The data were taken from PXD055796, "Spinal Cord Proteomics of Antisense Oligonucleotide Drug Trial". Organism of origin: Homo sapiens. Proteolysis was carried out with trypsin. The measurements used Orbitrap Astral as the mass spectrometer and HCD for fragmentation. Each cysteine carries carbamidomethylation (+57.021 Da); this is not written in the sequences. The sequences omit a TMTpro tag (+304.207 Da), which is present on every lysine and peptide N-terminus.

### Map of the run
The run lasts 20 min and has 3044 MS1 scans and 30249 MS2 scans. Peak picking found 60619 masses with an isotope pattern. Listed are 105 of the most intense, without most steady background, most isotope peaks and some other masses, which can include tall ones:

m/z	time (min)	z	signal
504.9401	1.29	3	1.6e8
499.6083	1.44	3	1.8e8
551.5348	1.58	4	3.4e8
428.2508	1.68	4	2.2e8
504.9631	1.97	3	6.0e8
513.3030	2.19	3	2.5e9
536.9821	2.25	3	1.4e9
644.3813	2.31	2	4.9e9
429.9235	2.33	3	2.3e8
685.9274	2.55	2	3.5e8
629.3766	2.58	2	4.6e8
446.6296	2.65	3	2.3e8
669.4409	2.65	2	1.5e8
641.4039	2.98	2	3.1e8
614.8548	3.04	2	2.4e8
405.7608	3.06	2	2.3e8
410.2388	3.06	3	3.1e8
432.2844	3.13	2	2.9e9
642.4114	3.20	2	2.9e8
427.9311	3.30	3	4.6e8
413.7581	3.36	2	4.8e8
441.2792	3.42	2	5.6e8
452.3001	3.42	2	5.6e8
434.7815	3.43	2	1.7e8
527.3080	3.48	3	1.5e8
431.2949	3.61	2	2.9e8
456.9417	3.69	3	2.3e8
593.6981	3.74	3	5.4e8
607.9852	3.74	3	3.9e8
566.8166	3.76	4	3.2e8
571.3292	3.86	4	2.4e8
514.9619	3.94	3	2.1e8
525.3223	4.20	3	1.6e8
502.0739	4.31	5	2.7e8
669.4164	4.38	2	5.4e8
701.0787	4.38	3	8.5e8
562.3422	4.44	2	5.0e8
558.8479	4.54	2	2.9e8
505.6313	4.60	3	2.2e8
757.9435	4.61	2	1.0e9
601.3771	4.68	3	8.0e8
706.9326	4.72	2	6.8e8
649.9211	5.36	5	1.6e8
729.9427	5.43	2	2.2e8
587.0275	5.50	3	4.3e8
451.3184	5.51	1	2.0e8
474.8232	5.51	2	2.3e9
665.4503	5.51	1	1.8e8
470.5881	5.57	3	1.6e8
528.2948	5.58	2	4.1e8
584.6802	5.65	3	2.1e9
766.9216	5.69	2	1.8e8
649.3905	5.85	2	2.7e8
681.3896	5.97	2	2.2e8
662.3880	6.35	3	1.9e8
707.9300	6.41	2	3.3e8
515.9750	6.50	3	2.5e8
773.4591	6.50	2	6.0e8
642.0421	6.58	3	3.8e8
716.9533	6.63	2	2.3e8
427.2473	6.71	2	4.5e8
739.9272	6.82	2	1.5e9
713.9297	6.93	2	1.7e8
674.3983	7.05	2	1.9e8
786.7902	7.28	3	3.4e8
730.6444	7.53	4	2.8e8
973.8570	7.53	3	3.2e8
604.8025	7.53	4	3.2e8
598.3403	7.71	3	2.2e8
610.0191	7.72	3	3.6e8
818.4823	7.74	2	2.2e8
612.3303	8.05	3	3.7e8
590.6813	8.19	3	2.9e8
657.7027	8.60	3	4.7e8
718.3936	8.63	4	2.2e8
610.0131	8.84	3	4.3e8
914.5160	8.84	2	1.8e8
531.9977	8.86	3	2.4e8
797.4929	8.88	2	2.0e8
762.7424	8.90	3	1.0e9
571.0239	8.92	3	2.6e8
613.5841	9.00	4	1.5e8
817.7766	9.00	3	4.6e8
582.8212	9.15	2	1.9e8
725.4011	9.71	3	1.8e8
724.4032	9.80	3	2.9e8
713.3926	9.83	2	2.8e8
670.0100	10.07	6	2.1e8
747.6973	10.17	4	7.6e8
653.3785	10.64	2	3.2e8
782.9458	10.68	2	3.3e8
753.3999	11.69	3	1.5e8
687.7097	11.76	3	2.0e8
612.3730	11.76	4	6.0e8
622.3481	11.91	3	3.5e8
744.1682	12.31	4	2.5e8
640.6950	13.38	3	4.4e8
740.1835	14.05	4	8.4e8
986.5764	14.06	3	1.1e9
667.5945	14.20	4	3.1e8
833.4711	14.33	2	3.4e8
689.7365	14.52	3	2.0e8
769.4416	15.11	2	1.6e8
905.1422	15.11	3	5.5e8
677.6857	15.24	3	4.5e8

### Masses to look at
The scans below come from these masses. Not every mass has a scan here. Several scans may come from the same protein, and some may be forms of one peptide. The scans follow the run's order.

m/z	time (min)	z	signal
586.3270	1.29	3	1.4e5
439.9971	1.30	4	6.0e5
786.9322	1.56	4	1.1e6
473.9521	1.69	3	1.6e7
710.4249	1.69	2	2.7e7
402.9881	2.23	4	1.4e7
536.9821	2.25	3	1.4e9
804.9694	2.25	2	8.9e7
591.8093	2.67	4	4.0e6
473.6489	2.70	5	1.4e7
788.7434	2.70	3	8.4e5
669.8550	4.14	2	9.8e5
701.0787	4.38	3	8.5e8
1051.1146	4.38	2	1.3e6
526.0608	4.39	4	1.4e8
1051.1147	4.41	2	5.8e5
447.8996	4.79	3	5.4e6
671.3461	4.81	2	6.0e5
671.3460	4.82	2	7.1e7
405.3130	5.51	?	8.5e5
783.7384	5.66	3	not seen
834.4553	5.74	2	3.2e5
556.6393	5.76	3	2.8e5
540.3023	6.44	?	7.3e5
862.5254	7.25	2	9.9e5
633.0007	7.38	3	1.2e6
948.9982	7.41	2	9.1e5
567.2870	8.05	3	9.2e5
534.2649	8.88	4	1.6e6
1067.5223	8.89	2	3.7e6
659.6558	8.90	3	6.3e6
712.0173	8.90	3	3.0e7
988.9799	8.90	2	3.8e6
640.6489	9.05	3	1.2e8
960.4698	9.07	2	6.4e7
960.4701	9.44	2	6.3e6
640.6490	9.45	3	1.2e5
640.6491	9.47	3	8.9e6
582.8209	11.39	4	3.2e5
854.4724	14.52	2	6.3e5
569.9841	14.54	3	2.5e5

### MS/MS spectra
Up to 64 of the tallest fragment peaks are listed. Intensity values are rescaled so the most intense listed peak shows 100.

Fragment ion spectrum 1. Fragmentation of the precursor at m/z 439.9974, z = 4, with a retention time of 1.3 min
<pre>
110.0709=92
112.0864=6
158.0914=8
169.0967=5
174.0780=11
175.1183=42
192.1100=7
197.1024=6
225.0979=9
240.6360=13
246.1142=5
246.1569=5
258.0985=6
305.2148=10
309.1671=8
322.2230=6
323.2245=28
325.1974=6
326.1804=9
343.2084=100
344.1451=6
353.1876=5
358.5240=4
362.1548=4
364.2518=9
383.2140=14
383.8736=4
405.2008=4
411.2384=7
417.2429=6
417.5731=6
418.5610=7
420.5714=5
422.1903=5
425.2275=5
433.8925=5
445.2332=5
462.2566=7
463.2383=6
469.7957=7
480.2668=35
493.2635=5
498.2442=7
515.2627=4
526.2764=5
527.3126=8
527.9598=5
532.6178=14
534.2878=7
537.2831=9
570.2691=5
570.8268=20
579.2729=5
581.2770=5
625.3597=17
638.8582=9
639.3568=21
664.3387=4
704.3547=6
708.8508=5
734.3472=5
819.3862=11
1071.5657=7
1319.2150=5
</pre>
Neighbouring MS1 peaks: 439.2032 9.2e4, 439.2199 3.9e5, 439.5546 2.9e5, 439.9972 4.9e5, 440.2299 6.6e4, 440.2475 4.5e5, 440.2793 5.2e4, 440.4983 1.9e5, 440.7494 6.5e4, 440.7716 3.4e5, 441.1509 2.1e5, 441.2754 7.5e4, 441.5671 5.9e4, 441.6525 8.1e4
Proposed peptide: GSGKDSHHPAR
Certainty: high, 99%
Also possible: none
Protein: Myelin basic protein (MBP, P02686)
Peaks accounted for: {"110.0709": "H immonium", "112.0864": "R-NH3 immonium", "158.0914": "y1-NH3+", "169.0967": "internal PA", "175.1183": "y1+", "197.1024": "internal SH-CO", "225.0979": "internal SH", "240.6360": "y4++", "246.1569": "y2+", "305.2148": "cleaved tag", "309.1671": "y5++", "325.1974": "y3-H2O+", "326.1804": "y3-NH3+", "343.2084": "y3+", "344.1451": "internal SHH-H2O", "362.1548": "internal SHH", "462.2566": "y4-H2O+", "463.2383": "y4-NH3+", "469.7957": "b4++", "480.2668": "y4+", "527.3126": "b5++", "570.8268": "b6++", "639.3568": "b7++", "704.3547": "y6+", "819.3862": "y7+"}

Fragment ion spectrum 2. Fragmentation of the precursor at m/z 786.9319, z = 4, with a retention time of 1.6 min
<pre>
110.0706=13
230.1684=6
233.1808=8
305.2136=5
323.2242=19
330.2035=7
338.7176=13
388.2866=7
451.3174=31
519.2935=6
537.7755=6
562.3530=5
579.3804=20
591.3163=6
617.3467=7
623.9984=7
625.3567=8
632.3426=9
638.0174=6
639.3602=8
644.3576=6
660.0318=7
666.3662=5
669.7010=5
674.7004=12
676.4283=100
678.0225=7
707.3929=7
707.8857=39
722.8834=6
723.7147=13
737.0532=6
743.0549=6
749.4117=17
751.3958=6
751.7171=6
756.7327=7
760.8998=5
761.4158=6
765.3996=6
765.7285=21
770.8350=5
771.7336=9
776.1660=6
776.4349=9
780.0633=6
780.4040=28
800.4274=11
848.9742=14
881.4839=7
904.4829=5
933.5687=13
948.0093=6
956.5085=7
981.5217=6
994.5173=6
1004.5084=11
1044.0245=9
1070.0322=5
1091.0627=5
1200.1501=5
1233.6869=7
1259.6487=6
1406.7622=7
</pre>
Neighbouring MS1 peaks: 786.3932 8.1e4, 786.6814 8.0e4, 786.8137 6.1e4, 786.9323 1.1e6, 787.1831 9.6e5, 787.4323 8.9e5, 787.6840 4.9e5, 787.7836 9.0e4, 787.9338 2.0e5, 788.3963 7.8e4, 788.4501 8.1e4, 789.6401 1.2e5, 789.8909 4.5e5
Proposed peptide: GSGKDSHHPAR(+0.98)TAHYGSLPQK
Certainty: very low, 35%
Also possible: none
Protein: Myelin basic protein (MBP, P02686), if the peptide is right
Peaks accounted for: {"110.0706": "H immonium", "305.2136": "cleaved tag", "330.2035": "y3-NH3++", "338.7176": "y3++", "451.3174": "y1+", "562.3530": "y2-NH3+", "579.3804": "y2+", "617.3467": "y8++", "638.0174": "b13+++", "639.3602": "b7++", "644.3576": "y9-NH3++", "676.4283": "y3+", "707.8857": "b8++", "933.5687": "y6+", "948.0093": "b13-NH3++", "956.5085": "b13++", "994.5173": "y15-NH3++", "1233.6869": "y8+"}

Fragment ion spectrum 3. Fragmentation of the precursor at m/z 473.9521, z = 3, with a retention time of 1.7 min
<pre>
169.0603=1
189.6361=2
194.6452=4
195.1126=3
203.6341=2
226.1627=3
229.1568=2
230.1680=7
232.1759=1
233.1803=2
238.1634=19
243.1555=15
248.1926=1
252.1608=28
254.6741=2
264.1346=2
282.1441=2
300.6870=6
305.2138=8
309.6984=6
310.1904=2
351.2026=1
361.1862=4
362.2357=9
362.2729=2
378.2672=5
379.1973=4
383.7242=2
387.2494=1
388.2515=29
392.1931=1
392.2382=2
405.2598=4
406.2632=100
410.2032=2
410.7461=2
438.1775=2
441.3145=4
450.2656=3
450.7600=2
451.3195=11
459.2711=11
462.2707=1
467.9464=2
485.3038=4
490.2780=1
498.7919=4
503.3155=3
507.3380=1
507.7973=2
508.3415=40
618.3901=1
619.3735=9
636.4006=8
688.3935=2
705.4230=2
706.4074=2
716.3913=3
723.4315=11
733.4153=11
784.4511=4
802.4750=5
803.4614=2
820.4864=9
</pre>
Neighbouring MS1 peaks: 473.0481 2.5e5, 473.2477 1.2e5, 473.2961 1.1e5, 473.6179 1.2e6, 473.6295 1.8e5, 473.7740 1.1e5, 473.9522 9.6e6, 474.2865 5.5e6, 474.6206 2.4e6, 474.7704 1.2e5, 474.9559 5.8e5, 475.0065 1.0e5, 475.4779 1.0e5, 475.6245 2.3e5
Proposed peptide: TPPPSQGK
Certainty: high, 99%
Also possible: none
Protein: Myelin basic protein (MBP, P02686)
Peaks accounted for: {"195.1126": "internal PP", "226.1627": "y1++", "254.6741": "y2++", "264.1346": "internal PPS-H2O", "282.1441": "internal PPS", "305.2138": "cleaved tag", "310.1904": "y3-NH3++", "378.2672": "a1+", "379.1973": "internal PPPS", "406.2632": "b1+", "410.2032": "internal PPSQ", "410.7461": "y5++", "450.2656": "y6-H2O++", "450.7600": "y6-NH3++", "451.3195": "y1+", "459.2711": "y6++", "467.9464": "prec-H2O+++", "485.3038": "b2-H2O+", "498.7919": "y7-H2O++", "503.3155": "b2+", "507.7973": "y7++", "508.3415": "y2+", "618.3901": "y3-H2O+", "619.3735": "y3-NH3+", "636.4006": "y3+", "705.4230": "y4-H2O+", "706.4074": "y4-NH3+", "723.4315": "y4+", "784.4511": "b5+", "802.4750": "y5-H2O+", "803.4614": "y5-NH3+", "820.4864": "y5+"}

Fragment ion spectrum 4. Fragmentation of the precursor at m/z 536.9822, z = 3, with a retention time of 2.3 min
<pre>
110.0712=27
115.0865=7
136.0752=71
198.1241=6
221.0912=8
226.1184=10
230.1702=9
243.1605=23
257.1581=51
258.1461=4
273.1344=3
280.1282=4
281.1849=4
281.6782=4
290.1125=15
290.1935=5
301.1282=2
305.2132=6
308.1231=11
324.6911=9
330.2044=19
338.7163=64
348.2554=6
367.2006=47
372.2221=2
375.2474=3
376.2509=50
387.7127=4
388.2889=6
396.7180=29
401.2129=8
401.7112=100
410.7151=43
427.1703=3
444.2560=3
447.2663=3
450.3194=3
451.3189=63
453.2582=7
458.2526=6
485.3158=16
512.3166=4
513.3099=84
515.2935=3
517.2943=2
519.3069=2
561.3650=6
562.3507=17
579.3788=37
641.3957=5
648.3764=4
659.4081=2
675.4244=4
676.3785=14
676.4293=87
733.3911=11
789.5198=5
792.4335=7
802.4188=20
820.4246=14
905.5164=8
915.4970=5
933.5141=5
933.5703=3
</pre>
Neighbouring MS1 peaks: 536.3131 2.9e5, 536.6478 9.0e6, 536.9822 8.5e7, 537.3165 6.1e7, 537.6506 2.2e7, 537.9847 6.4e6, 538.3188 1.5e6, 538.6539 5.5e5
Proposed peptide: AHYGSLPQK
Certainty: high, 99%
Also possible: none
Protein: Myelin basic protein (MBP, P02686)
Peaks accounted for: {"110.0712": "H immonium", "136.0752": "Y immonium", "198.1241": "internal PQ-CO", "221.0912": "internal YG", "226.1184": "internal PQ", "257.1581": "b2++", "258.1461": "internal GSL", "273.1344": "internal HY-CO", "281.6782": "y2-NH3++", "290.1125": "internal YGS-H2O", "290.1935": "y2++", "301.1282": "internal HY", "305.2132": "cleaved tag", "308.1231": "internal YGS", "330.2044": "y3-NH3++", "338.7163": "y3++", "348.2554": "a1+", "367.2006": "b4++", "376.2509": "b1+", "401.7112": "b5-H2O++", "410.7151": "b5++", "451.3189": "y1+", "458.2526": "b6-H2O++", "485.3158": "a2+", "513.3099": "b2+", "561.3650": "y2-H2O+", "562.3507": "y2-NH3+", "579.3788": "y2+", "648.3764": "a3+", "659.4081": "y3-NH3+", "676.3785": "b3+", "676.4293": "y3+", "733.3911": "b4+", "789.5198": "y4+", "792.4335": "a5+", "802.4188": "b5-H2O+", "820.4246": "b5+", "905.5164": "a6+", "915.4970": "b6-H2O+", "933.5141": "b6+", "933.5703": "y6+"}

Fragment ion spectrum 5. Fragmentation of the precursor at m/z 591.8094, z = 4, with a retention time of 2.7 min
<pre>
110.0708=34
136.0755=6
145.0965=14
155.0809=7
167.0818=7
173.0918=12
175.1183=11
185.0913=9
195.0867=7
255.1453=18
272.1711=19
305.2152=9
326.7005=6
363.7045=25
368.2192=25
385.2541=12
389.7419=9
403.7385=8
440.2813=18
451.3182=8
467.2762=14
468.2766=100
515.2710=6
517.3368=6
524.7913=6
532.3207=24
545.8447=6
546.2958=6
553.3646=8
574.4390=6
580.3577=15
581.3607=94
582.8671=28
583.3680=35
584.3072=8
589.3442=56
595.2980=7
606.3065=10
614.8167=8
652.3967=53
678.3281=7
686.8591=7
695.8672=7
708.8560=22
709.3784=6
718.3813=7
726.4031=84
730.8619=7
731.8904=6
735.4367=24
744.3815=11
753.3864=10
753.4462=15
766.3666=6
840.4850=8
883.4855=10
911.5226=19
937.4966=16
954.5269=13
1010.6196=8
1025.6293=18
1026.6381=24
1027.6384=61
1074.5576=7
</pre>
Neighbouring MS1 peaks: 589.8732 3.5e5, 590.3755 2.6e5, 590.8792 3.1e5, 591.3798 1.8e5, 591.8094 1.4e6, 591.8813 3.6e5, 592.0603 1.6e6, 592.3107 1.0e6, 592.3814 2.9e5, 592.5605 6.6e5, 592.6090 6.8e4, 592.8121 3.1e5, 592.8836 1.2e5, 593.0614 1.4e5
Proposed peptide: YLATASTM(+15.99)DHARHGFLPR
Certainty: high, 99%
Also possible: none
Protein: Myelin basic protein (MBP, P02686)
Peaks accounted for: {"110.0708": "H immonium", "136.0755": "Y immonium", "145.0965": "internal AT-CO", "155.0809": "internal AT-H2O", "173.0918": "internal AT", "175.1183": "y1+", "195.0867": "internal HG", "255.1453": "y2-NH3+", "272.1711": "y2+", "305.2152": "cleaved tag", "363.7045": "y6++", "385.2541": "y3+", "440.2813": "a1+", "468.2766": "b1+", "532.3207": "y4+", "553.3646": "a2+", "581.3607": "b2+", "589.3442": "y5+", "595.2980": "y16+++", "652.3967": "b3+", "709.3784": "y6-NH3+", "726.4031": "y6+", "735.4367": "b4-H2O+", "753.4462": "b4+"}

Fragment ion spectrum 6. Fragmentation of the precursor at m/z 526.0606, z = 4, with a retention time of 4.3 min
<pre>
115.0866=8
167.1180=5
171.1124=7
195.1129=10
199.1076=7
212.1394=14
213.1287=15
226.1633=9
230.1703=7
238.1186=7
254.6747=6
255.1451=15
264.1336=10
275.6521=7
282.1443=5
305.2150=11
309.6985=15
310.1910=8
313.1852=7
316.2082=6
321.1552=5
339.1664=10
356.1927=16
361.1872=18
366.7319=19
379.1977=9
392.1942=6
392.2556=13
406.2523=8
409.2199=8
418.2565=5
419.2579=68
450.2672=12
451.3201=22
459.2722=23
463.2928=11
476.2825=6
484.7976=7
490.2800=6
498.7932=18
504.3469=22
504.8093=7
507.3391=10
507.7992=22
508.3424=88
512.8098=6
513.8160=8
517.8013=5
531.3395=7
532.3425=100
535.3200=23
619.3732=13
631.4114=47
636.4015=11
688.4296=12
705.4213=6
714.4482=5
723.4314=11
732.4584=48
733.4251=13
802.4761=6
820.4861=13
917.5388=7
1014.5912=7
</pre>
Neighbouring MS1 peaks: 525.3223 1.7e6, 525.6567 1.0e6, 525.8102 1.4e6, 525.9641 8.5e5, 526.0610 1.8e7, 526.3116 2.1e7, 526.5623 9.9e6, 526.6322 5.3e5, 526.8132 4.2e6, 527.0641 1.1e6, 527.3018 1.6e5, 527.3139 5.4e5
Proposed peptide: NIVTPRTPPPSQGK at M+1
Certainty: fairly high, 90%
Also possible: none
Protein: Myelin basic protein (MBP, P02686)
Peaks accounted for: {"167.1180": "internal PP-CO", "171.1124": "internal TP-CO", "195.1129": "internal PP", "199.1076": "internal TP", "226.1633": "y1++", "254.6747": "y2++", "264.1336": "internal PPS-H2O", "282.1443": "internal PPS", "305.2150": "cleaved tag", "310.1910": "y3-NH3++", "379.1977": "internal PPPS", "419.2579": "b1+", "450.2672": "y6-H2O++", "451.3201": "y1+", "459.2722": "y6++", "484.7976": "b6-NH3++", "498.7932": "y7-H2O++", "504.3469": "a2+", "507.7992": "y7++", "508.3424": "y2+", "532.3425": "b2+", "535.3200": "b7-NH3++", "619.3732": "y3-NH3+", "631.4114": "b3+", "636.4015": "y3+", "705.4213": "y4-H2O+", "714.4482": "b4-H2O+", "723.4314": "y4+", "732.4584": "b4+", "802.4761": "y5-H2O+", "820.4861": "y5+", "917.5388": "y6+", "1014.5912": "y7+"}

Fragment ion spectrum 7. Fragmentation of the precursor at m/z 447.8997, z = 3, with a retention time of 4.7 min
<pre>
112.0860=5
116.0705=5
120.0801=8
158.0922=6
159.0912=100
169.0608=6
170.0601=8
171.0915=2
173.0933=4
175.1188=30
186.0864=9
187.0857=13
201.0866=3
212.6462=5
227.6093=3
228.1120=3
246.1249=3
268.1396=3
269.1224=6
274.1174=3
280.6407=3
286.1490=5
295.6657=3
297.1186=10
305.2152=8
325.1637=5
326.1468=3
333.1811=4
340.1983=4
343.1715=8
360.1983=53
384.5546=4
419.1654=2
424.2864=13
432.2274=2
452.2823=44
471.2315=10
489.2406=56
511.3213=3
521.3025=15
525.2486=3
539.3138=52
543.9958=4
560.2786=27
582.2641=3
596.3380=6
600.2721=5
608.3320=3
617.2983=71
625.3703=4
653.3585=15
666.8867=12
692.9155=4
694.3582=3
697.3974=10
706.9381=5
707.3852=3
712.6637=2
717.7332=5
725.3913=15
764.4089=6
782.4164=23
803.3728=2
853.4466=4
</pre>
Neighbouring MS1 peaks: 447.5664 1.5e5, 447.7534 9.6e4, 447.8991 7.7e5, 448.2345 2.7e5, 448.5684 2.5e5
Proposed peptide: FSWGAEGQR
Certainty: high, 99%
Also possible: none
Protein: Myelin basic protein (MBP, P02686)
Peaks accounted for: {"112.0860": "R-NH3 immonium", "120.0801": "F immonium", "158.0922": "y1-NH3+", "159.0912": "W immonium", "173.0933": "internal AE-CO", "175.1188": "y1+", "186.0864": "internal GQ", "201.0866": "internal AE", "246.1249": "internal SW-CO", "274.1174": "internal SW", "280.6407": "y5++", "286.1490": "y2-NH3+", "305.2152": "cleaved tag", "343.1715": "y3-NH3+", "360.1983": "y3+", "424.2864": "a1+", "452.2823": "b1+", "471.2315": "y4-H2O+", "489.2406": "y4+", "511.3213": "a2+", "521.3025": "b2-H2O+", "539.3138": "b2+", "560.2786": "y5+", "600.2721": "y6-NH3+", "617.2983": "y6+", "697.3974": "a3+", "707.3852": "b3-H2O+", "725.3913": "b3+", "764.4089": "b4-H2O+", "782.4164": "b4+", "803.3728": "y7+", "853.4466": "b5+"}

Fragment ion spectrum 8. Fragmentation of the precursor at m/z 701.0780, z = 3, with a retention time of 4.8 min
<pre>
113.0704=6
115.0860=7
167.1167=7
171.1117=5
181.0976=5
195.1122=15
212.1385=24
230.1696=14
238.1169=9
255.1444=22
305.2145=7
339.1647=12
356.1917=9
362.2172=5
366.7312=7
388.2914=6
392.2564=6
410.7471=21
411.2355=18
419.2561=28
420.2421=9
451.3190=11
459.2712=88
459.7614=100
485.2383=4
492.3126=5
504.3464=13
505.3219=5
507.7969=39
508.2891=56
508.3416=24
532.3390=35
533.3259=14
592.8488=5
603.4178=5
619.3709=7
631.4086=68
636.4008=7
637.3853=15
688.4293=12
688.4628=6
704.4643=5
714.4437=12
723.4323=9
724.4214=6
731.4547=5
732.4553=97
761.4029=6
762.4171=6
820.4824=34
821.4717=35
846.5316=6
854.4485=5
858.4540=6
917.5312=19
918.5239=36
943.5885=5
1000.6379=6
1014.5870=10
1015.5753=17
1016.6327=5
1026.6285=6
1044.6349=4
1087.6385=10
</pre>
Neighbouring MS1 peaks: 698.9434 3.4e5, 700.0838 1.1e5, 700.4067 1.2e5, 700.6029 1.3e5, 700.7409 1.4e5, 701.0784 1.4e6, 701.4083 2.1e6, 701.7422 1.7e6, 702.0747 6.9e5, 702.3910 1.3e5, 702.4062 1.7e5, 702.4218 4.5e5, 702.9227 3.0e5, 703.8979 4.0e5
Relative to scan 3, the neutral mass is about 681.38 Da heavier. The peaks in common include that scan's y1+, y2+, y3+, y4+, y5+, y5++, y6++ and y7++. Shifted by that mass: that scan's b1+ to 1087.6385 (b7+ here).
Proposed peptide: NIVTPR(+0.98)TPPPSQGK
Certainty: fairly high, 90%
Also possible: none
Protein: Myelin basic protein (MBP, P02686)
Peaks accounted for: {"167.1167": "internal PP-CO", "195.1122": "internal PP", "255.1444": "internal PR(+0.98)", "305.2145": "cleaved tag", "356.1917": "internal TPR(+0.98)", "362.2172": "y4++", "410.7471": "y5++", "419.2561": "b1+", "451.3190": "y1+", "459.2712": "y6++", "504.3464": "a2+", "507.7969": "y7++", "508.3416": "y2+", "532.3390": "b2+", "592.8488": "b8++", "603.4178": "a3+", "619.3709": "y3-NH3+", "631.4086": "b3+", "636.4008": "y3+", "704.4643": "a4+", "714.4437": "b4-H2O+", "723.4323": "y4+", "732.4553": "b4+", "820.4824": "y5+", "917.5312": "y6+", "1014.5870": "y7+", "1087.6385": "b7+"}

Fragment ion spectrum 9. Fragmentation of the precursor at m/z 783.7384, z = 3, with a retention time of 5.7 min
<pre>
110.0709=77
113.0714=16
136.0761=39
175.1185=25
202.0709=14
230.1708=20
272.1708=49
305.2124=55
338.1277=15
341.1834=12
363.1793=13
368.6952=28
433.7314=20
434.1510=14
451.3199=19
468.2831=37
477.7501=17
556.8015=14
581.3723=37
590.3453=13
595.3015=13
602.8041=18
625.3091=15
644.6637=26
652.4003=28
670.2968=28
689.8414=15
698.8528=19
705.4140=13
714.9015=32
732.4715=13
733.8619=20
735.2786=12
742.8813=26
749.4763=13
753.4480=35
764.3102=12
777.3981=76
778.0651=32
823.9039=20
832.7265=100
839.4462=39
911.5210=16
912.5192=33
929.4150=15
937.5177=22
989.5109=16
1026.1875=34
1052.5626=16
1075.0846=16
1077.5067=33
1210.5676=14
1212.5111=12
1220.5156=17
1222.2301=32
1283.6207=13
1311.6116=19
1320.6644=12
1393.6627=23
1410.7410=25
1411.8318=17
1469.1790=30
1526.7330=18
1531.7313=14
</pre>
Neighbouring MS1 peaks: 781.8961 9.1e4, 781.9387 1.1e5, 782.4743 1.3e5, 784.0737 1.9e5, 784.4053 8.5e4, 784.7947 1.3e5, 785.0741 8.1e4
Proposed peptide: YLATASTMDHARHGFLPR at M+1
Certainty: low, 60%
Also possible: none
Protein: Myelin basic protein (MBP, P02686), if the peptide is right
Peaks accounted for: {"110.0709": "H immonium", "136.0761": "Y immonium", "175.1185": "y1+", "272.1708": "y2+", "305.2124": "cleaved tag", "468.2831": "b1+", "581.3723": "b2+", "652.4003": "b3+", "733.8619": "b11++", "753.4480": "b4+", "777.3981": "prec-H2O+++", "911.5210": "b6+", "912.5192": "b6+ 13C"}

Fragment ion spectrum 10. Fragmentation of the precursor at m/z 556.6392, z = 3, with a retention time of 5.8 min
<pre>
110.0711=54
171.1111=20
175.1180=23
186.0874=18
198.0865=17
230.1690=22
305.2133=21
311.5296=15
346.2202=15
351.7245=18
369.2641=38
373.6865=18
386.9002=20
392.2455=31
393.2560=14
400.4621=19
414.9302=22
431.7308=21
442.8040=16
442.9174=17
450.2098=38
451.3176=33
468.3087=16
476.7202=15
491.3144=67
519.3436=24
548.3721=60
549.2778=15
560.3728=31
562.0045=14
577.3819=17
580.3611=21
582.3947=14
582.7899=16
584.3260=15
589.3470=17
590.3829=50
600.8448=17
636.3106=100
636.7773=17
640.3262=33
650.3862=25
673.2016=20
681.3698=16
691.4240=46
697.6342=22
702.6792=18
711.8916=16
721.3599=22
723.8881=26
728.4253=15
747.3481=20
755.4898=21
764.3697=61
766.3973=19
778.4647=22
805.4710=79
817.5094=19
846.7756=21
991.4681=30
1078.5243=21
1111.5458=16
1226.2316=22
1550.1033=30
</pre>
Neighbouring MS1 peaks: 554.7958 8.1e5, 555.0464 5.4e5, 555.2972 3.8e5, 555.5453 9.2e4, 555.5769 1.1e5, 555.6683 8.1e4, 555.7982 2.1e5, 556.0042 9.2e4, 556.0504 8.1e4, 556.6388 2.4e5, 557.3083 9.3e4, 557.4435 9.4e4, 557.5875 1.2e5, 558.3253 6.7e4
Proposed peptide: SVVTGGVQSVMGSR
Certainty: high, 99%
Also possible: none
Protein: Perilipin-3 (PLIN3, O60664)
Peaks accounted for: {"175.1180": "y1+", "305.2133": "cleaved tag", "373.6865": "y7-H2O++", "392.2455": "b1+", "450.2098": "y4+", "491.3144": "b2+", "549.2778": "y5+", "590.3829": "b3+", "636.3106": "y6+", "691.4240": "b4+", "747.3481": "y7-NH3+", "764.3697": "y7+", "805.4710": "b6+", "1078.5243": "y11+"}

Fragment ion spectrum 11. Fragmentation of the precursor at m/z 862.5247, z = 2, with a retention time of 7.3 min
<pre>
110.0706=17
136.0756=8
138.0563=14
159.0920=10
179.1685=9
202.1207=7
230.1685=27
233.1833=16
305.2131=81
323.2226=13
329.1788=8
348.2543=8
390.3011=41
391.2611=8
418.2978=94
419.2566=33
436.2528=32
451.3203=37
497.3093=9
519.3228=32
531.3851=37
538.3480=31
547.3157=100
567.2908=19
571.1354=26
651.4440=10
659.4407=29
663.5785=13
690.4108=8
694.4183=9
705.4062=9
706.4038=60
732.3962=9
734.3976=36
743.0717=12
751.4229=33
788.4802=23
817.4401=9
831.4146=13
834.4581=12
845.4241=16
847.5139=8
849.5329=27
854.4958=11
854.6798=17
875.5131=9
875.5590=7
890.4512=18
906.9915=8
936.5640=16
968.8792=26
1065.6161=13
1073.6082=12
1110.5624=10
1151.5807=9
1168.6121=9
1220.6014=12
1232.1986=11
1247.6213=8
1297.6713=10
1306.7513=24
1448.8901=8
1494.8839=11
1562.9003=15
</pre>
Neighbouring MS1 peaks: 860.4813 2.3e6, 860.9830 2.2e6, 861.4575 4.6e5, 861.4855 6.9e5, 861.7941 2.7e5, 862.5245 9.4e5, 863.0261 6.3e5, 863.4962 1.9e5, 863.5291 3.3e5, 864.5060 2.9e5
Proposed peptide: LIQESPTLSK
Certainty: high, 99%
Also possible: none
Protein: Lysophospholipid acyltransferase 5 (LPCAT3, Q6P1A2)
Peaks accounted for: {"305.2131": "cleaved tag", "390.3011": "a1+", "418.2978": "b1+", "451.3203": "y1+", "531.3851": "b2+", "538.3480": "y2+", "651.4440": "y3+", "659.4407": "b3+", "788.4802": "b4+", "847.5139": "a5+", "849.5329": "y5+", "875.5131": "b5+", "936.5640": "y6+", "1065.6161": "y7+", "1073.6082": "b7+", "1306.7513": "y9+"}

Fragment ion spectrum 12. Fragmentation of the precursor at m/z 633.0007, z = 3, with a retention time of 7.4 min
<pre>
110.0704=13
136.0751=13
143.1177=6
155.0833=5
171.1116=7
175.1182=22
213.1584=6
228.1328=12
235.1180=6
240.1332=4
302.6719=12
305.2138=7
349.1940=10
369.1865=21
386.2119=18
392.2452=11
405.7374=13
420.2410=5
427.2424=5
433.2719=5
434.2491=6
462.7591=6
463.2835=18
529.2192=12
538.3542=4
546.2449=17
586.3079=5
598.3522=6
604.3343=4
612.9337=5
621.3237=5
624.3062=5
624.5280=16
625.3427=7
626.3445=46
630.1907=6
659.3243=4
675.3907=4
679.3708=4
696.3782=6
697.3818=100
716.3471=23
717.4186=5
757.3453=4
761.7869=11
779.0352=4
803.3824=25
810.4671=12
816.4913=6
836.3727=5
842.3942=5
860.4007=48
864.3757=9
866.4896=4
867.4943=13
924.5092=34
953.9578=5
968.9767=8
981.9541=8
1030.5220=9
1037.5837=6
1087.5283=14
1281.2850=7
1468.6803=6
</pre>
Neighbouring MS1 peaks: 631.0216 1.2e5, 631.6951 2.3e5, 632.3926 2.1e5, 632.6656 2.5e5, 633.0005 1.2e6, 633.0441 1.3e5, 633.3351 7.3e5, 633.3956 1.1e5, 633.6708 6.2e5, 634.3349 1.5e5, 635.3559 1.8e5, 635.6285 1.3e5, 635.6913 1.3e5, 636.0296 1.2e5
Proposed peptide: SAYALGGLGSGICPNR
Certainty: high, 99%
Also possible: none
Protein: Carbamoyl-phosphate synthase [ammonia], mitochondrial (CPS1, P31327)
Peaks accounted for: {"136.0751": "Y immonium", "143.1177": "internal LG-CO", "171.1116": "internal LG", "175.1182": "y1+", "228.1328": "internal LGG", "305.2138": "cleaved tag", "369.1865": "y3-NH3+", "386.2119": "y3+", "392.2452": "b1+", "463.2835": "b2+", "529.2192": "y4-NH3+", "546.2449": "y4+", "598.3522": "a3+", "626.3445": "b3+", "659.3243": "y5+", "679.3708": "b4-H2O+", "697.3818": "b4+", "716.3471": "y6+", "803.3824": "y7+", "810.4671": "b5+", "842.3942": "y8-H2O+", "860.4007": "y8+", "867.4943": "b6+", "924.5092": "b7+", "1037.5837": "b8+", "1087.5283": "y11+"}

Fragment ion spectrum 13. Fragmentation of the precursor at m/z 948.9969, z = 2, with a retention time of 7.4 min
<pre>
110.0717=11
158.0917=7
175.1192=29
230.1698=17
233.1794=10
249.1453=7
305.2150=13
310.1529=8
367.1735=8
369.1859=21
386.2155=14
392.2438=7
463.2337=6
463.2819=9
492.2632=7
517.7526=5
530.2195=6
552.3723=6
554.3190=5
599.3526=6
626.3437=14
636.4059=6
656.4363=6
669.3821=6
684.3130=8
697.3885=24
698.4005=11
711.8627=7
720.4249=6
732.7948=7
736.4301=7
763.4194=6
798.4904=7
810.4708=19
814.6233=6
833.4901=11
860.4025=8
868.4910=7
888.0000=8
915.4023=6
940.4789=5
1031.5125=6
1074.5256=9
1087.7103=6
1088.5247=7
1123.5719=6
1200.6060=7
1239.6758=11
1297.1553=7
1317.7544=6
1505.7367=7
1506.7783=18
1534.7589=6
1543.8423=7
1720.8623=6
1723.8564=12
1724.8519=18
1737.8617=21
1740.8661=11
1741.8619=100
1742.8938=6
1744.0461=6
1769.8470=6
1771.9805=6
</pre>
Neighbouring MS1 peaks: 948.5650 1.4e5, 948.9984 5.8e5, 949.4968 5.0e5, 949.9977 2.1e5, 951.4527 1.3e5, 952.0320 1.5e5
Same neutral mass as scan 12, in a different charge state and at about the same time. Recurring here: that scan's b1+, b2+, b3+, b4+, b5+, y1+, y3+ and y8+.
Proposed peptide: SAYALGGLGSGICPNR
Certainty: high, 99%
Also possible: none
Protein: Carbamoyl-phosphate synthase [ammonia], mitochondrial (CPS1, P31327)
Peaks accounted for: {"158.0917": "y1-NH3+", "175.1192": "y1+", "305.2150": "cleaved tag", "369.1859": "y3-NH3+", "386.2155": "y3+", "392.2438": "b1+", "463.2819": "b2+", "626.3437": "b3+", "697.3885": "b4+", "810.4708": "b5+", "860.4025": "y8+", "940.4789": "prec-NH3++", "1200.6060": "y12+", "1505.7367": "y15+"}

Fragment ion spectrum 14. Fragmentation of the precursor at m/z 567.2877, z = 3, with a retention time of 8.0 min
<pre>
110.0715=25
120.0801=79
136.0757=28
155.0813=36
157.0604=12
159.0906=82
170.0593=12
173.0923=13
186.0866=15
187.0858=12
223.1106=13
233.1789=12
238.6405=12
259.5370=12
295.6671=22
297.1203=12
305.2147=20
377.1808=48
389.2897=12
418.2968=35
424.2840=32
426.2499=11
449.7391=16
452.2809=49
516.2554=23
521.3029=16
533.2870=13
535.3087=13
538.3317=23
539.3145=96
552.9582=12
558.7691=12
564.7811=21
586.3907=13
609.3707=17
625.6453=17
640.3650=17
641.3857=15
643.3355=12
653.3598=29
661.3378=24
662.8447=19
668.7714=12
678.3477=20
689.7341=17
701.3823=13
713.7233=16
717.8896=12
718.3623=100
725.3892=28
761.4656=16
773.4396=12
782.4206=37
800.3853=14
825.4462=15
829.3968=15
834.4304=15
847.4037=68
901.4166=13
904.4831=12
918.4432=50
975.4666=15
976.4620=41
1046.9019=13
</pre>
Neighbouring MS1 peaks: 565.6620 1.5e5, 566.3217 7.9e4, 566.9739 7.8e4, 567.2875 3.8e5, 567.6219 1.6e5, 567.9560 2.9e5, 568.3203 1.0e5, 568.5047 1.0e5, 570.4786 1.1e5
Compared with scan 7, the neutral mass is about 358.16 Da heavier. Shared peaks include that scan's b1+, b2+, b3+ and b4+. Shifted by that mass: that scan's y1+ to 533.2870 (y5+ here), y3+ to 718.3623 (y7+ here), y4+ to 847.4037 (y8+ here), y5+ to 918.4432 (y9+ here), y6+ to 975.4666 (y10+ here).
Proposed peptide: FSWGAEGQRPGFG
Certainty: high, 99%
Also possible: none
Protein: Myelin basic protein (MBP, P02686)
Peaks accounted for: {"120.0801": "F immonium", "155.0813": "internal PG", "159.0906": "W immonium", "186.0866": "internal GQ", "223.1106": "y2+", "305.2147": "cleaved tag", "377.1808": "y4+", "424.2840": "a1+", "452.2809": "b1+", "516.2554": "y5-NH3+", "521.3029": "b2-H2O+", "533.2870": "y5+", "539.3145": "b2+", "661.3378": "y6+", "718.3623": "y7+", "725.3892": "b3+", "782.4206": "b4+", "829.3968": "y8-H2O+", "847.4037": "y8+", "901.4166": "y9-NH3+", "918.4432": "y9+", "975.4666": "y10+"}

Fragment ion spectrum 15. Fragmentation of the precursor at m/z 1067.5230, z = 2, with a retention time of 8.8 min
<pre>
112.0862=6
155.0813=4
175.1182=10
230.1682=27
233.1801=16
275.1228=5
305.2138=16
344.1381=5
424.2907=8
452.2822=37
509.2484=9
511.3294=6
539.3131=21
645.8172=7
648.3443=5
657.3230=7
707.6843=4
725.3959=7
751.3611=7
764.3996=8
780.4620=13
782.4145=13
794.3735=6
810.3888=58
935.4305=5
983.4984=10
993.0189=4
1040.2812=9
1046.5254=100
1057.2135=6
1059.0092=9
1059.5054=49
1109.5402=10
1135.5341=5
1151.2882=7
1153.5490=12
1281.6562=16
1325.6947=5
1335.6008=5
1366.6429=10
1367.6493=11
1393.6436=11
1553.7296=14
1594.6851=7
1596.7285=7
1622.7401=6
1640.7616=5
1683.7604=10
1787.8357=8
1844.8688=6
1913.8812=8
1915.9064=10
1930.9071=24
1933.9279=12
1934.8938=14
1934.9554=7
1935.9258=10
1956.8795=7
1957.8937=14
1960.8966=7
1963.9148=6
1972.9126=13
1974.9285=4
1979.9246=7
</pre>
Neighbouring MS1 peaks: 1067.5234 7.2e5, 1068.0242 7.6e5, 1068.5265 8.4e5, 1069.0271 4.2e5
Compared with scan 14, the neutral mass is about 434.19 Da heavier. Shared peaks include scan 14's b1+, b2+, b3+ and b4+.
Proposed peptide: FSWGAEGQ(+0.98)RPGFGYGGR
Certainty: fairly high, 90%
Also possible: none
Protein: Myelin basic protein (MBP, P02686)
Peaks accounted for: {"112.0862": "R-NH3 immonium", "175.1182": "y1+", "305.2138": "cleaved tag", "424.2907": "a1+", "452.2822": "b1+", "509.2484": "y5+", "539.3131": "b2+", "725.3959": "b3+", "764.3996": "b4-H2O+", "782.4145": "b4+", "810.3888": "y8+", "1059.0092": "prec-NH3++", "1135.5341": "y11-NH3+", "1335.6008": "y13-NH3+"}

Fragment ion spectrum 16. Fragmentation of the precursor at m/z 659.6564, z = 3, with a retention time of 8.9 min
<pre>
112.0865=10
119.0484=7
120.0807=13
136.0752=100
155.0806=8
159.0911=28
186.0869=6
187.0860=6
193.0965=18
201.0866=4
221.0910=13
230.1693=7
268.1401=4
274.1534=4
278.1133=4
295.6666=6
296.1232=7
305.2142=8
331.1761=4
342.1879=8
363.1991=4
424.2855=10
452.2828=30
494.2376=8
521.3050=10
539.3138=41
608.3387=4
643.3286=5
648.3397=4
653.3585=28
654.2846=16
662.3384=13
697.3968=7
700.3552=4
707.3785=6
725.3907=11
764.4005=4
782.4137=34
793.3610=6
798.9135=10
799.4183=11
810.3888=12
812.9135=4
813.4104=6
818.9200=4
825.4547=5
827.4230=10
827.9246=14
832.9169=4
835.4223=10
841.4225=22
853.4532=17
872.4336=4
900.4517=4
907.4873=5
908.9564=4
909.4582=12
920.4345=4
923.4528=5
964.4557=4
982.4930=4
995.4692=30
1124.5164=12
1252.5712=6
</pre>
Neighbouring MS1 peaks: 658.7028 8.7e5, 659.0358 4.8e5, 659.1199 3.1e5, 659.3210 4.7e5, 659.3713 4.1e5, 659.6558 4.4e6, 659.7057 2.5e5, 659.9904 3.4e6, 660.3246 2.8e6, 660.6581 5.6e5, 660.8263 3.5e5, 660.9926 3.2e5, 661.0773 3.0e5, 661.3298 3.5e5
Relative to scan 14, this peptide measures about 277.11 Da heavier. Recurring here: that scan's b1+, b2+, b3+ and b4+. Moved by the same mass: scan 14's y4+ to 654.2846 (y7+ here), y5+ to 810.3888 (y8+ here), y7+ to 995.4692 (y10+ here), y8+ to 1124.5164 (y11+ here), y10+ to 1252.5712 (y13+ here).
Proposed peptide: FSWGAEGQRPGFGYGG
Certainty: high, 99%
Also possible: none
Protein: Myelin basic protein (MBP, P02686)
Peaks accounted for: {"112.0865": "R-NH3 immonium", "120.0807": "F immonium", "136.0752": "Y immonium", "155.0806": "internal PG", "159.0911": "W immonium", "186.0869": "internal GQ", "193.0965": "internal GY-CO", "201.0866": "internal AE", "221.0910": "internal GY", "278.1133": "y3-H2O+", "296.1232": "y3+", "305.2142": "cleaved tag", "342.1879": "internal GQR", "424.2855": "a1+", "452.2828": "b1+", "521.3050": "b2-H2O+", "539.3138": "b2+", "654.2846": "y7+", "662.3384": "b9++", "697.3968": "a3+", "707.3785": "b3-H2O+", "725.3907": "b3+", "764.4005": "b4-H2O+", "782.4137": "b4+", "793.3610": "y8-NH3+", "810.3888": "y8+", "812.9135": "b12++", "813.4104": "b12++ 13C", "825.4547": "a5+", "832.9169": "b13-NH3++", "841.4225": "b13++", "853.4532": "b5+", "982.4930": "b6+", "995.4692": "y10+", "1124.5164": "y11+", "1252.5712": "y13+"}

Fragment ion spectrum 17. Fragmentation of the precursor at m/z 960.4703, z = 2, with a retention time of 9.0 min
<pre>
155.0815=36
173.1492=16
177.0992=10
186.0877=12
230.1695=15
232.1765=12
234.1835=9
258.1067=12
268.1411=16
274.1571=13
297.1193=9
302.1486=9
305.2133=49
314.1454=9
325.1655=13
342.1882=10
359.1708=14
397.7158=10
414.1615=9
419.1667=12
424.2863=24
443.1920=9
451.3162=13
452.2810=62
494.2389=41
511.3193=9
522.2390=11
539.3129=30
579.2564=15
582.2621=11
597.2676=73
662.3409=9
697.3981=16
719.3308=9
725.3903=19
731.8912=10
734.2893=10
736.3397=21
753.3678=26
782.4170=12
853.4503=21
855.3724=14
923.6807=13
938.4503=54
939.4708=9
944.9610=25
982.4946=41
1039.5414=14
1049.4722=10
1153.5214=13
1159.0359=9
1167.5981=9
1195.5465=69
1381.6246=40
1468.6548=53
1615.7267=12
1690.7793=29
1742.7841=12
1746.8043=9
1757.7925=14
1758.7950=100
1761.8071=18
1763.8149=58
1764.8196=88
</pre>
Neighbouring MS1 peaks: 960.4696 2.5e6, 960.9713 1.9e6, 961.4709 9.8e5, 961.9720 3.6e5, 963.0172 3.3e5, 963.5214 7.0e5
Relative to scan 16, the neutral mass is about 57.02 Da lighter. Shared peaks include that scan's b1+, b2+, b3+, b4+, b5+, b6+ and b9++. Shifted by that mass: that scan's y7+ to 597.2676 (y6+ here), y8+ to 753.3678 (y7+ here), y10+ to 938.4503 (y9+ here), y13+ to 1195.5465 (y12+ here).
Proposed peptide: FSWGAEGQRPGFGYG
Certainty: high, 99%
Also possible: none
Protein: Myelin basic protein (MBP, P02686)
Peaks accounted for: {"155.0815": "internal PG", "186.0877": "internal GQ", "258.1067": "internal GAE", "302.1486": "internal PGF", "305.2133": "cleaved tag", "342.1882": "internal GQR", "359.1708": "internal PGFG", "424.2863": "a1+", "443.1920": "y4+", "452.2810": "b1+", "511.3193": "a2+", "539.3129": "b2+", "597.2676": "y6+", "662.3409": "b9++", "697.3981": "a3+", "725.3903": "b3+", "736.3397": "y7-NH3+", "753.3678": "y7+", "782.4170": "b4+", "853.4503": "b5+", "938.4503": "y9+", "982.4946": "b6+", "1049.4722": "y10-H2O+", "1195.5465": "y12+", "1381.6246": "y13+", "1468.6548": "y14+"}

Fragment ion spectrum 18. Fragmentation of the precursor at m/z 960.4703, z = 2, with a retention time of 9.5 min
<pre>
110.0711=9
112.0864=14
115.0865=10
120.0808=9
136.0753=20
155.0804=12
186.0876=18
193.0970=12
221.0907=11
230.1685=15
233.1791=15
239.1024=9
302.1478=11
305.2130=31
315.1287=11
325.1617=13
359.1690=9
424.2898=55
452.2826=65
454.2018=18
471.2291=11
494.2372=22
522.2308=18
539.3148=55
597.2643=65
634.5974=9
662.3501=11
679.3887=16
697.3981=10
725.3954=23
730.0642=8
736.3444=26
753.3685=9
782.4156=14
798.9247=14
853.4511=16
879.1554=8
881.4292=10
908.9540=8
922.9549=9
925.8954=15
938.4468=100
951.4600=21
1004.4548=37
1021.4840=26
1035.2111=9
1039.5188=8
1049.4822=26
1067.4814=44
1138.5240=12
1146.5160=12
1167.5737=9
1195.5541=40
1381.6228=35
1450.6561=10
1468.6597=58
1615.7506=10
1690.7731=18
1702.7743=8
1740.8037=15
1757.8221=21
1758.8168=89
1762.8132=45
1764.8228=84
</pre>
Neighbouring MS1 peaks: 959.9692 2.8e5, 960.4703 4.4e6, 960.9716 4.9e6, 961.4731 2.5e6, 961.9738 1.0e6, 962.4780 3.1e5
Same precursor as scan 17. Shared peaks include scan 17's b4+, b5+, y6+, y7+, y9+, y12+, y13+ and y14+.
Proposed peptide: FSWGAEGQRPGFGYG
Certainty: high, 99%
Also possible: none
Protein: Myelin basic protein (MBP, P02686)
Peaks accounted for: {"112.0864": "R-NH3 immonium", "120.0808": "F immonium", "136.0753": "Y immonium", "155.0804": "internal PG", "186.0876": "internal GQ", "221.0907": "y2-H2O+", "239.1024": "y2+", "302.1478": "internal PGF", "305.2130": "cleaved tag", "315.1287": "internal EGQ", "359.1690": "internal PGFG", "424.2898": "a1+", "452.2826": "b1+", "471.2291": "internal EGQR", "522.2308": "internal PGFGY", "539.3148": "b2+", "597.2643": "y6+", "697.3981": "a3+", "725.3954": "b3+", "736.3444": "y7-NH3+", "753.3685": "y7+", "782.4156": "b4+", "853.4511": "b5+", "881.4292": "y8+", "922.9549": "b14++", "938.4468": "y9+", "951.4600": "prec-H2O++", "1039.5188": "b7+", "1049.4822": "y10-H2O+", "1067.4814": "y10+", "1138.5240": "y11+", "1167.5737": "b8+", "1195.5541": "y12+", "1381.6228": "y13+", "1450.6561": "y14-H2O+", "1468.6597": "y14+"}

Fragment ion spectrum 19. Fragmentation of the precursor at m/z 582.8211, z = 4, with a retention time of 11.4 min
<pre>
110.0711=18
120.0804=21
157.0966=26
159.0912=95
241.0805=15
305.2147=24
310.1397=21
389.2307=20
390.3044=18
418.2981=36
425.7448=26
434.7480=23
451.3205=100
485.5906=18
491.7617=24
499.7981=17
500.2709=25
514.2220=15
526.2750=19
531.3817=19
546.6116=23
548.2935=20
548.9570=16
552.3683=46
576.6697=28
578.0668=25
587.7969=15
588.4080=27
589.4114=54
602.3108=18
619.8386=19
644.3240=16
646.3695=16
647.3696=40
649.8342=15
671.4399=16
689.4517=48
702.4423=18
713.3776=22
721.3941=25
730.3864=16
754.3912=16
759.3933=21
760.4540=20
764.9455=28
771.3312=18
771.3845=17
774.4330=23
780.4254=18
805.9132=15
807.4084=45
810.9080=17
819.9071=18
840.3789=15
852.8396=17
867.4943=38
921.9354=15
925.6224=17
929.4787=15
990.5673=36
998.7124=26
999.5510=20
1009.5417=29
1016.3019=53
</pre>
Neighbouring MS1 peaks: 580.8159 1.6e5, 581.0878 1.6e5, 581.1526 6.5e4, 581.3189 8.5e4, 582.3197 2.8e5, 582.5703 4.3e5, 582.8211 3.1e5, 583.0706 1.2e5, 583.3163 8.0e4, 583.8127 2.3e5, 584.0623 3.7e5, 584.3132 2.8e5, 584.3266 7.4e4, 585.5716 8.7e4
Proposed peptide: LLGTPTEEQWPSMTK at M+2
Certainty: high, 99%
Also possible: none
Protein: Cyclin-dependent kinase 5 (CDK5, Q00535)
Peaks accounted for: {"159.0912": "W immonium", "305.2147": "cleaved tag", "390.3044": "a1+", "418.2981": "b1+", "451.3205": "y1+", "531.3817": "b2+", "552.3683": "y2+", "578.0668": "prec-NH3++++", "588.4080": "b3+", "589.4114": "b3+ 13C", "671.4399": "b4-H2O+", "689.4517": "b4+", "771.3312": "internal PTEEQW", "867.4943": "y5+"}

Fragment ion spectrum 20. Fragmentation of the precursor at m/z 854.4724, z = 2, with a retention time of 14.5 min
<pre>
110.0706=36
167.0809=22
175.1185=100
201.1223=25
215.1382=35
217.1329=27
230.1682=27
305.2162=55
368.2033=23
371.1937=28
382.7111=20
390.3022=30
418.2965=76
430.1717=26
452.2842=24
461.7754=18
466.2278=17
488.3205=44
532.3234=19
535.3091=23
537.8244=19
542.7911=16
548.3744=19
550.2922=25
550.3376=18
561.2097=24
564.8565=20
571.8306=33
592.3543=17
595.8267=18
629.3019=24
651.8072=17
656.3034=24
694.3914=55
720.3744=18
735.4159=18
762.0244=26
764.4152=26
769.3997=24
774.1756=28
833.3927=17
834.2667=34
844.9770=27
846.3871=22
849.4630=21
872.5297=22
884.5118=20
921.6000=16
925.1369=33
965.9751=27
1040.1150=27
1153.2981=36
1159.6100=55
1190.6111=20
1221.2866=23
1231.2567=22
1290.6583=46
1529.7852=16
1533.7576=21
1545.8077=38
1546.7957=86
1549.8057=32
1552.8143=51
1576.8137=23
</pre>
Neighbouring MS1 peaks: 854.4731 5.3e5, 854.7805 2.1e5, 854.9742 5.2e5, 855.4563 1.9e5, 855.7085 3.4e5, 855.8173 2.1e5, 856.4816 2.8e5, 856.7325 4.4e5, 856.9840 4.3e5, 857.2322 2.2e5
Proposed peptide: IMWNELETLVR
Certainty: high, 99%
Also possible: none
Protein: Integrator complex subunit 13 (INTS13, Q9NVM9)
Peaks accounted for: {"175.1185": "y1+", "305.2162": "cleaved tag", "390.3022": "a1+", "418.2965": "b1+", "430.1717": "internal WNE", "488.3205": "y4+", "561.2097": "internal MWNE", "735.4159": "b3+", "849.4630": "b4+", "1159.6100": "y9+", "1290.6583": "y10+"}

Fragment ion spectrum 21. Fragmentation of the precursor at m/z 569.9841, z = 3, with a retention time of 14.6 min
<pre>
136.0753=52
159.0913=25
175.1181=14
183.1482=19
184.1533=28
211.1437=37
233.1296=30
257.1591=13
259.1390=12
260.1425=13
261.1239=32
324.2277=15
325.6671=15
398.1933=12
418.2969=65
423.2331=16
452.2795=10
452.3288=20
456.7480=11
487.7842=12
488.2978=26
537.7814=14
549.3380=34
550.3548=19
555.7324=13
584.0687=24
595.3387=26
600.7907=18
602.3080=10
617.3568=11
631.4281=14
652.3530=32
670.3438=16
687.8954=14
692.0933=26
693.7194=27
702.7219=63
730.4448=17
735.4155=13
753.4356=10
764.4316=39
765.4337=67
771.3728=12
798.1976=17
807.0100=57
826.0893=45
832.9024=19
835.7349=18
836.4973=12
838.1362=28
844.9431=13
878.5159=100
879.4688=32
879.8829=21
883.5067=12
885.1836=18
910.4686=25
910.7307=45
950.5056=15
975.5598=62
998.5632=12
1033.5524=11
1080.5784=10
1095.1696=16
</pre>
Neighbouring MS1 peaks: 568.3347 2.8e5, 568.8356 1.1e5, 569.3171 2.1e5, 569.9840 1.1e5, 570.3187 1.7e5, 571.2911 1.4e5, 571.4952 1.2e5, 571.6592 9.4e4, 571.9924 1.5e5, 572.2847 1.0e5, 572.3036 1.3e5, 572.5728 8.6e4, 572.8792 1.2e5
Same neutral mass as scan 20, at another charge and at about the same time. The peaks in common include that scan's b1+, b3+ and y1+.
Proposed peptide: IMWNELETLVR
Certainty: fairly high, 90%
Also possible: none
Protein: Integrator complex subunit 13 (INTS13, Q9NVM9)
Peaks accounted for: {"159.0913": "W immonium", "175.1181": "y1+", "257.1591": "y2-NH3+", "418.2969": "b1+", "549.3380": "b2+", "617.3568": "y5+", "730.4448": "y6+", "735.4155": "b3+"}

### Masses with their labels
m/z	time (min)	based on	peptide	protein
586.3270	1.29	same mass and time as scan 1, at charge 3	GSGKDSHHPAR	MBP
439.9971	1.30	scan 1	GSGKDSHHPAR	MBP
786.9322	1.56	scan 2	GSGKDSHHPAR(+0.98)TAHYGSLPQK (only a guess)	MBP, if the peptide is right
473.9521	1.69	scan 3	TPPPSQGK	MBP
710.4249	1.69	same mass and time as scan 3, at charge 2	TPPPSQGK	MBP
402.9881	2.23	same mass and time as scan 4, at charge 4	AHYGSLPQK	MBP
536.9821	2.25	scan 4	AHYGSLPQK	MBP
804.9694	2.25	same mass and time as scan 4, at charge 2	AHYGSLPQK	MBP
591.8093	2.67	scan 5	YLATASTM(+15.99)DHARHGFLPR	MBP
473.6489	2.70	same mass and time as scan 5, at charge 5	YLATASTM(+15.99)DHARHGFLPR	MBP
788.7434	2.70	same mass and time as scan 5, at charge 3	YLATASTM(+15.99)DHARHGFLPR	MBP
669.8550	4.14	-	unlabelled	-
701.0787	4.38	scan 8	NIVTPR(+0.98)TPPPSQGK	MBP
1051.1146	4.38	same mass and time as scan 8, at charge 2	NIVTPR(+0.98)TPPPSQGK	MBP
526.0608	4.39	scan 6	NIVTPRTPPPSQGK at M+1	MBP
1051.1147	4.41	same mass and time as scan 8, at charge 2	NIVTPR(+0.98)TPPPSQGK	MBP
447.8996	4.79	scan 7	FSWGAEGQR	MBP
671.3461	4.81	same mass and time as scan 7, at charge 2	FSWGAEGQR	MBP
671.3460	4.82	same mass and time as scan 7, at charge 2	FSWGAEGQR	MBP
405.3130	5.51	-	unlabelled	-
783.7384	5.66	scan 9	YLATASTMDHARHGFLPR at M+1 (uncertain)	MBP, if the peptide is right
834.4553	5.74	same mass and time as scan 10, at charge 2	SVVTGGVQSVMGSR	PLIN3
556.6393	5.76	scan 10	SVVTGGVQSVMGSR	PLIN3
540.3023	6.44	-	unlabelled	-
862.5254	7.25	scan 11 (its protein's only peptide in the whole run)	LIQESPTLSK	LPCAT3 (rests on one peptide)
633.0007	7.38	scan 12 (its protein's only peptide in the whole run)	SAYALGGLGSGICPNR	CPS1 (rests on one peptide)
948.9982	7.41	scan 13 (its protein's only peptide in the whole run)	SAYALGGLGSGICPNR	CPS1 (rests on one peptide)
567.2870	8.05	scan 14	FSWGAEGQRPGFG	MBP
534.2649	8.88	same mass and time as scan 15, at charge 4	FSWGAEGQ(+0.98)RPGFGYGGR	MBP
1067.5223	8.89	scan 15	FSWGAEGQ(+0.98)RPGFGYGGR	MBP
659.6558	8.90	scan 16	FSWGAEGQRPGFGYGG	MBP
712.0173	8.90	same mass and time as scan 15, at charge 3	FSWGAEGQ(+0.98)RPGFGYGGR	MBP
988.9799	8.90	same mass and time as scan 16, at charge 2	FSWGAEGQRPGFGYGG	MBP
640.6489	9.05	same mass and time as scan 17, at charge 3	FSWGAEGQRPGFGYG	MBP
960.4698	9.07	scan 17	FSWGAEGQRPGFGYG	MBP
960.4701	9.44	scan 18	FSWGAEGQRPGFGYG	MBP
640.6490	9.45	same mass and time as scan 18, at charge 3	FSWGAEGQRPGFGYG	MBP
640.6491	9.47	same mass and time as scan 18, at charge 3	FSWGAEGQRPGFGYG	MBP
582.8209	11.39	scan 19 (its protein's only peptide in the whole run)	LLGTPTEEQWPSMTK at M+2	CDK5 (rests on one peptide)
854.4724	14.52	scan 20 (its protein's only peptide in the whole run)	IMWNELETLVR	INTS13 (rests on one peptide)
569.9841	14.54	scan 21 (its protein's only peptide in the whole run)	IMWNELETLVR	INTS13 (rests on one peptide)

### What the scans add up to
- Scans 1, 3, 4, 5, 6, 7, 8, 14, 15, 16, 17 and 18: 10 peptides of Myelin basic protein (MBP, P02686). These scans cover residues 148-165, 189-199, 201-209, 226-239 and 248-264 of its 304 residues. Scans 2 and 9 may belong here too.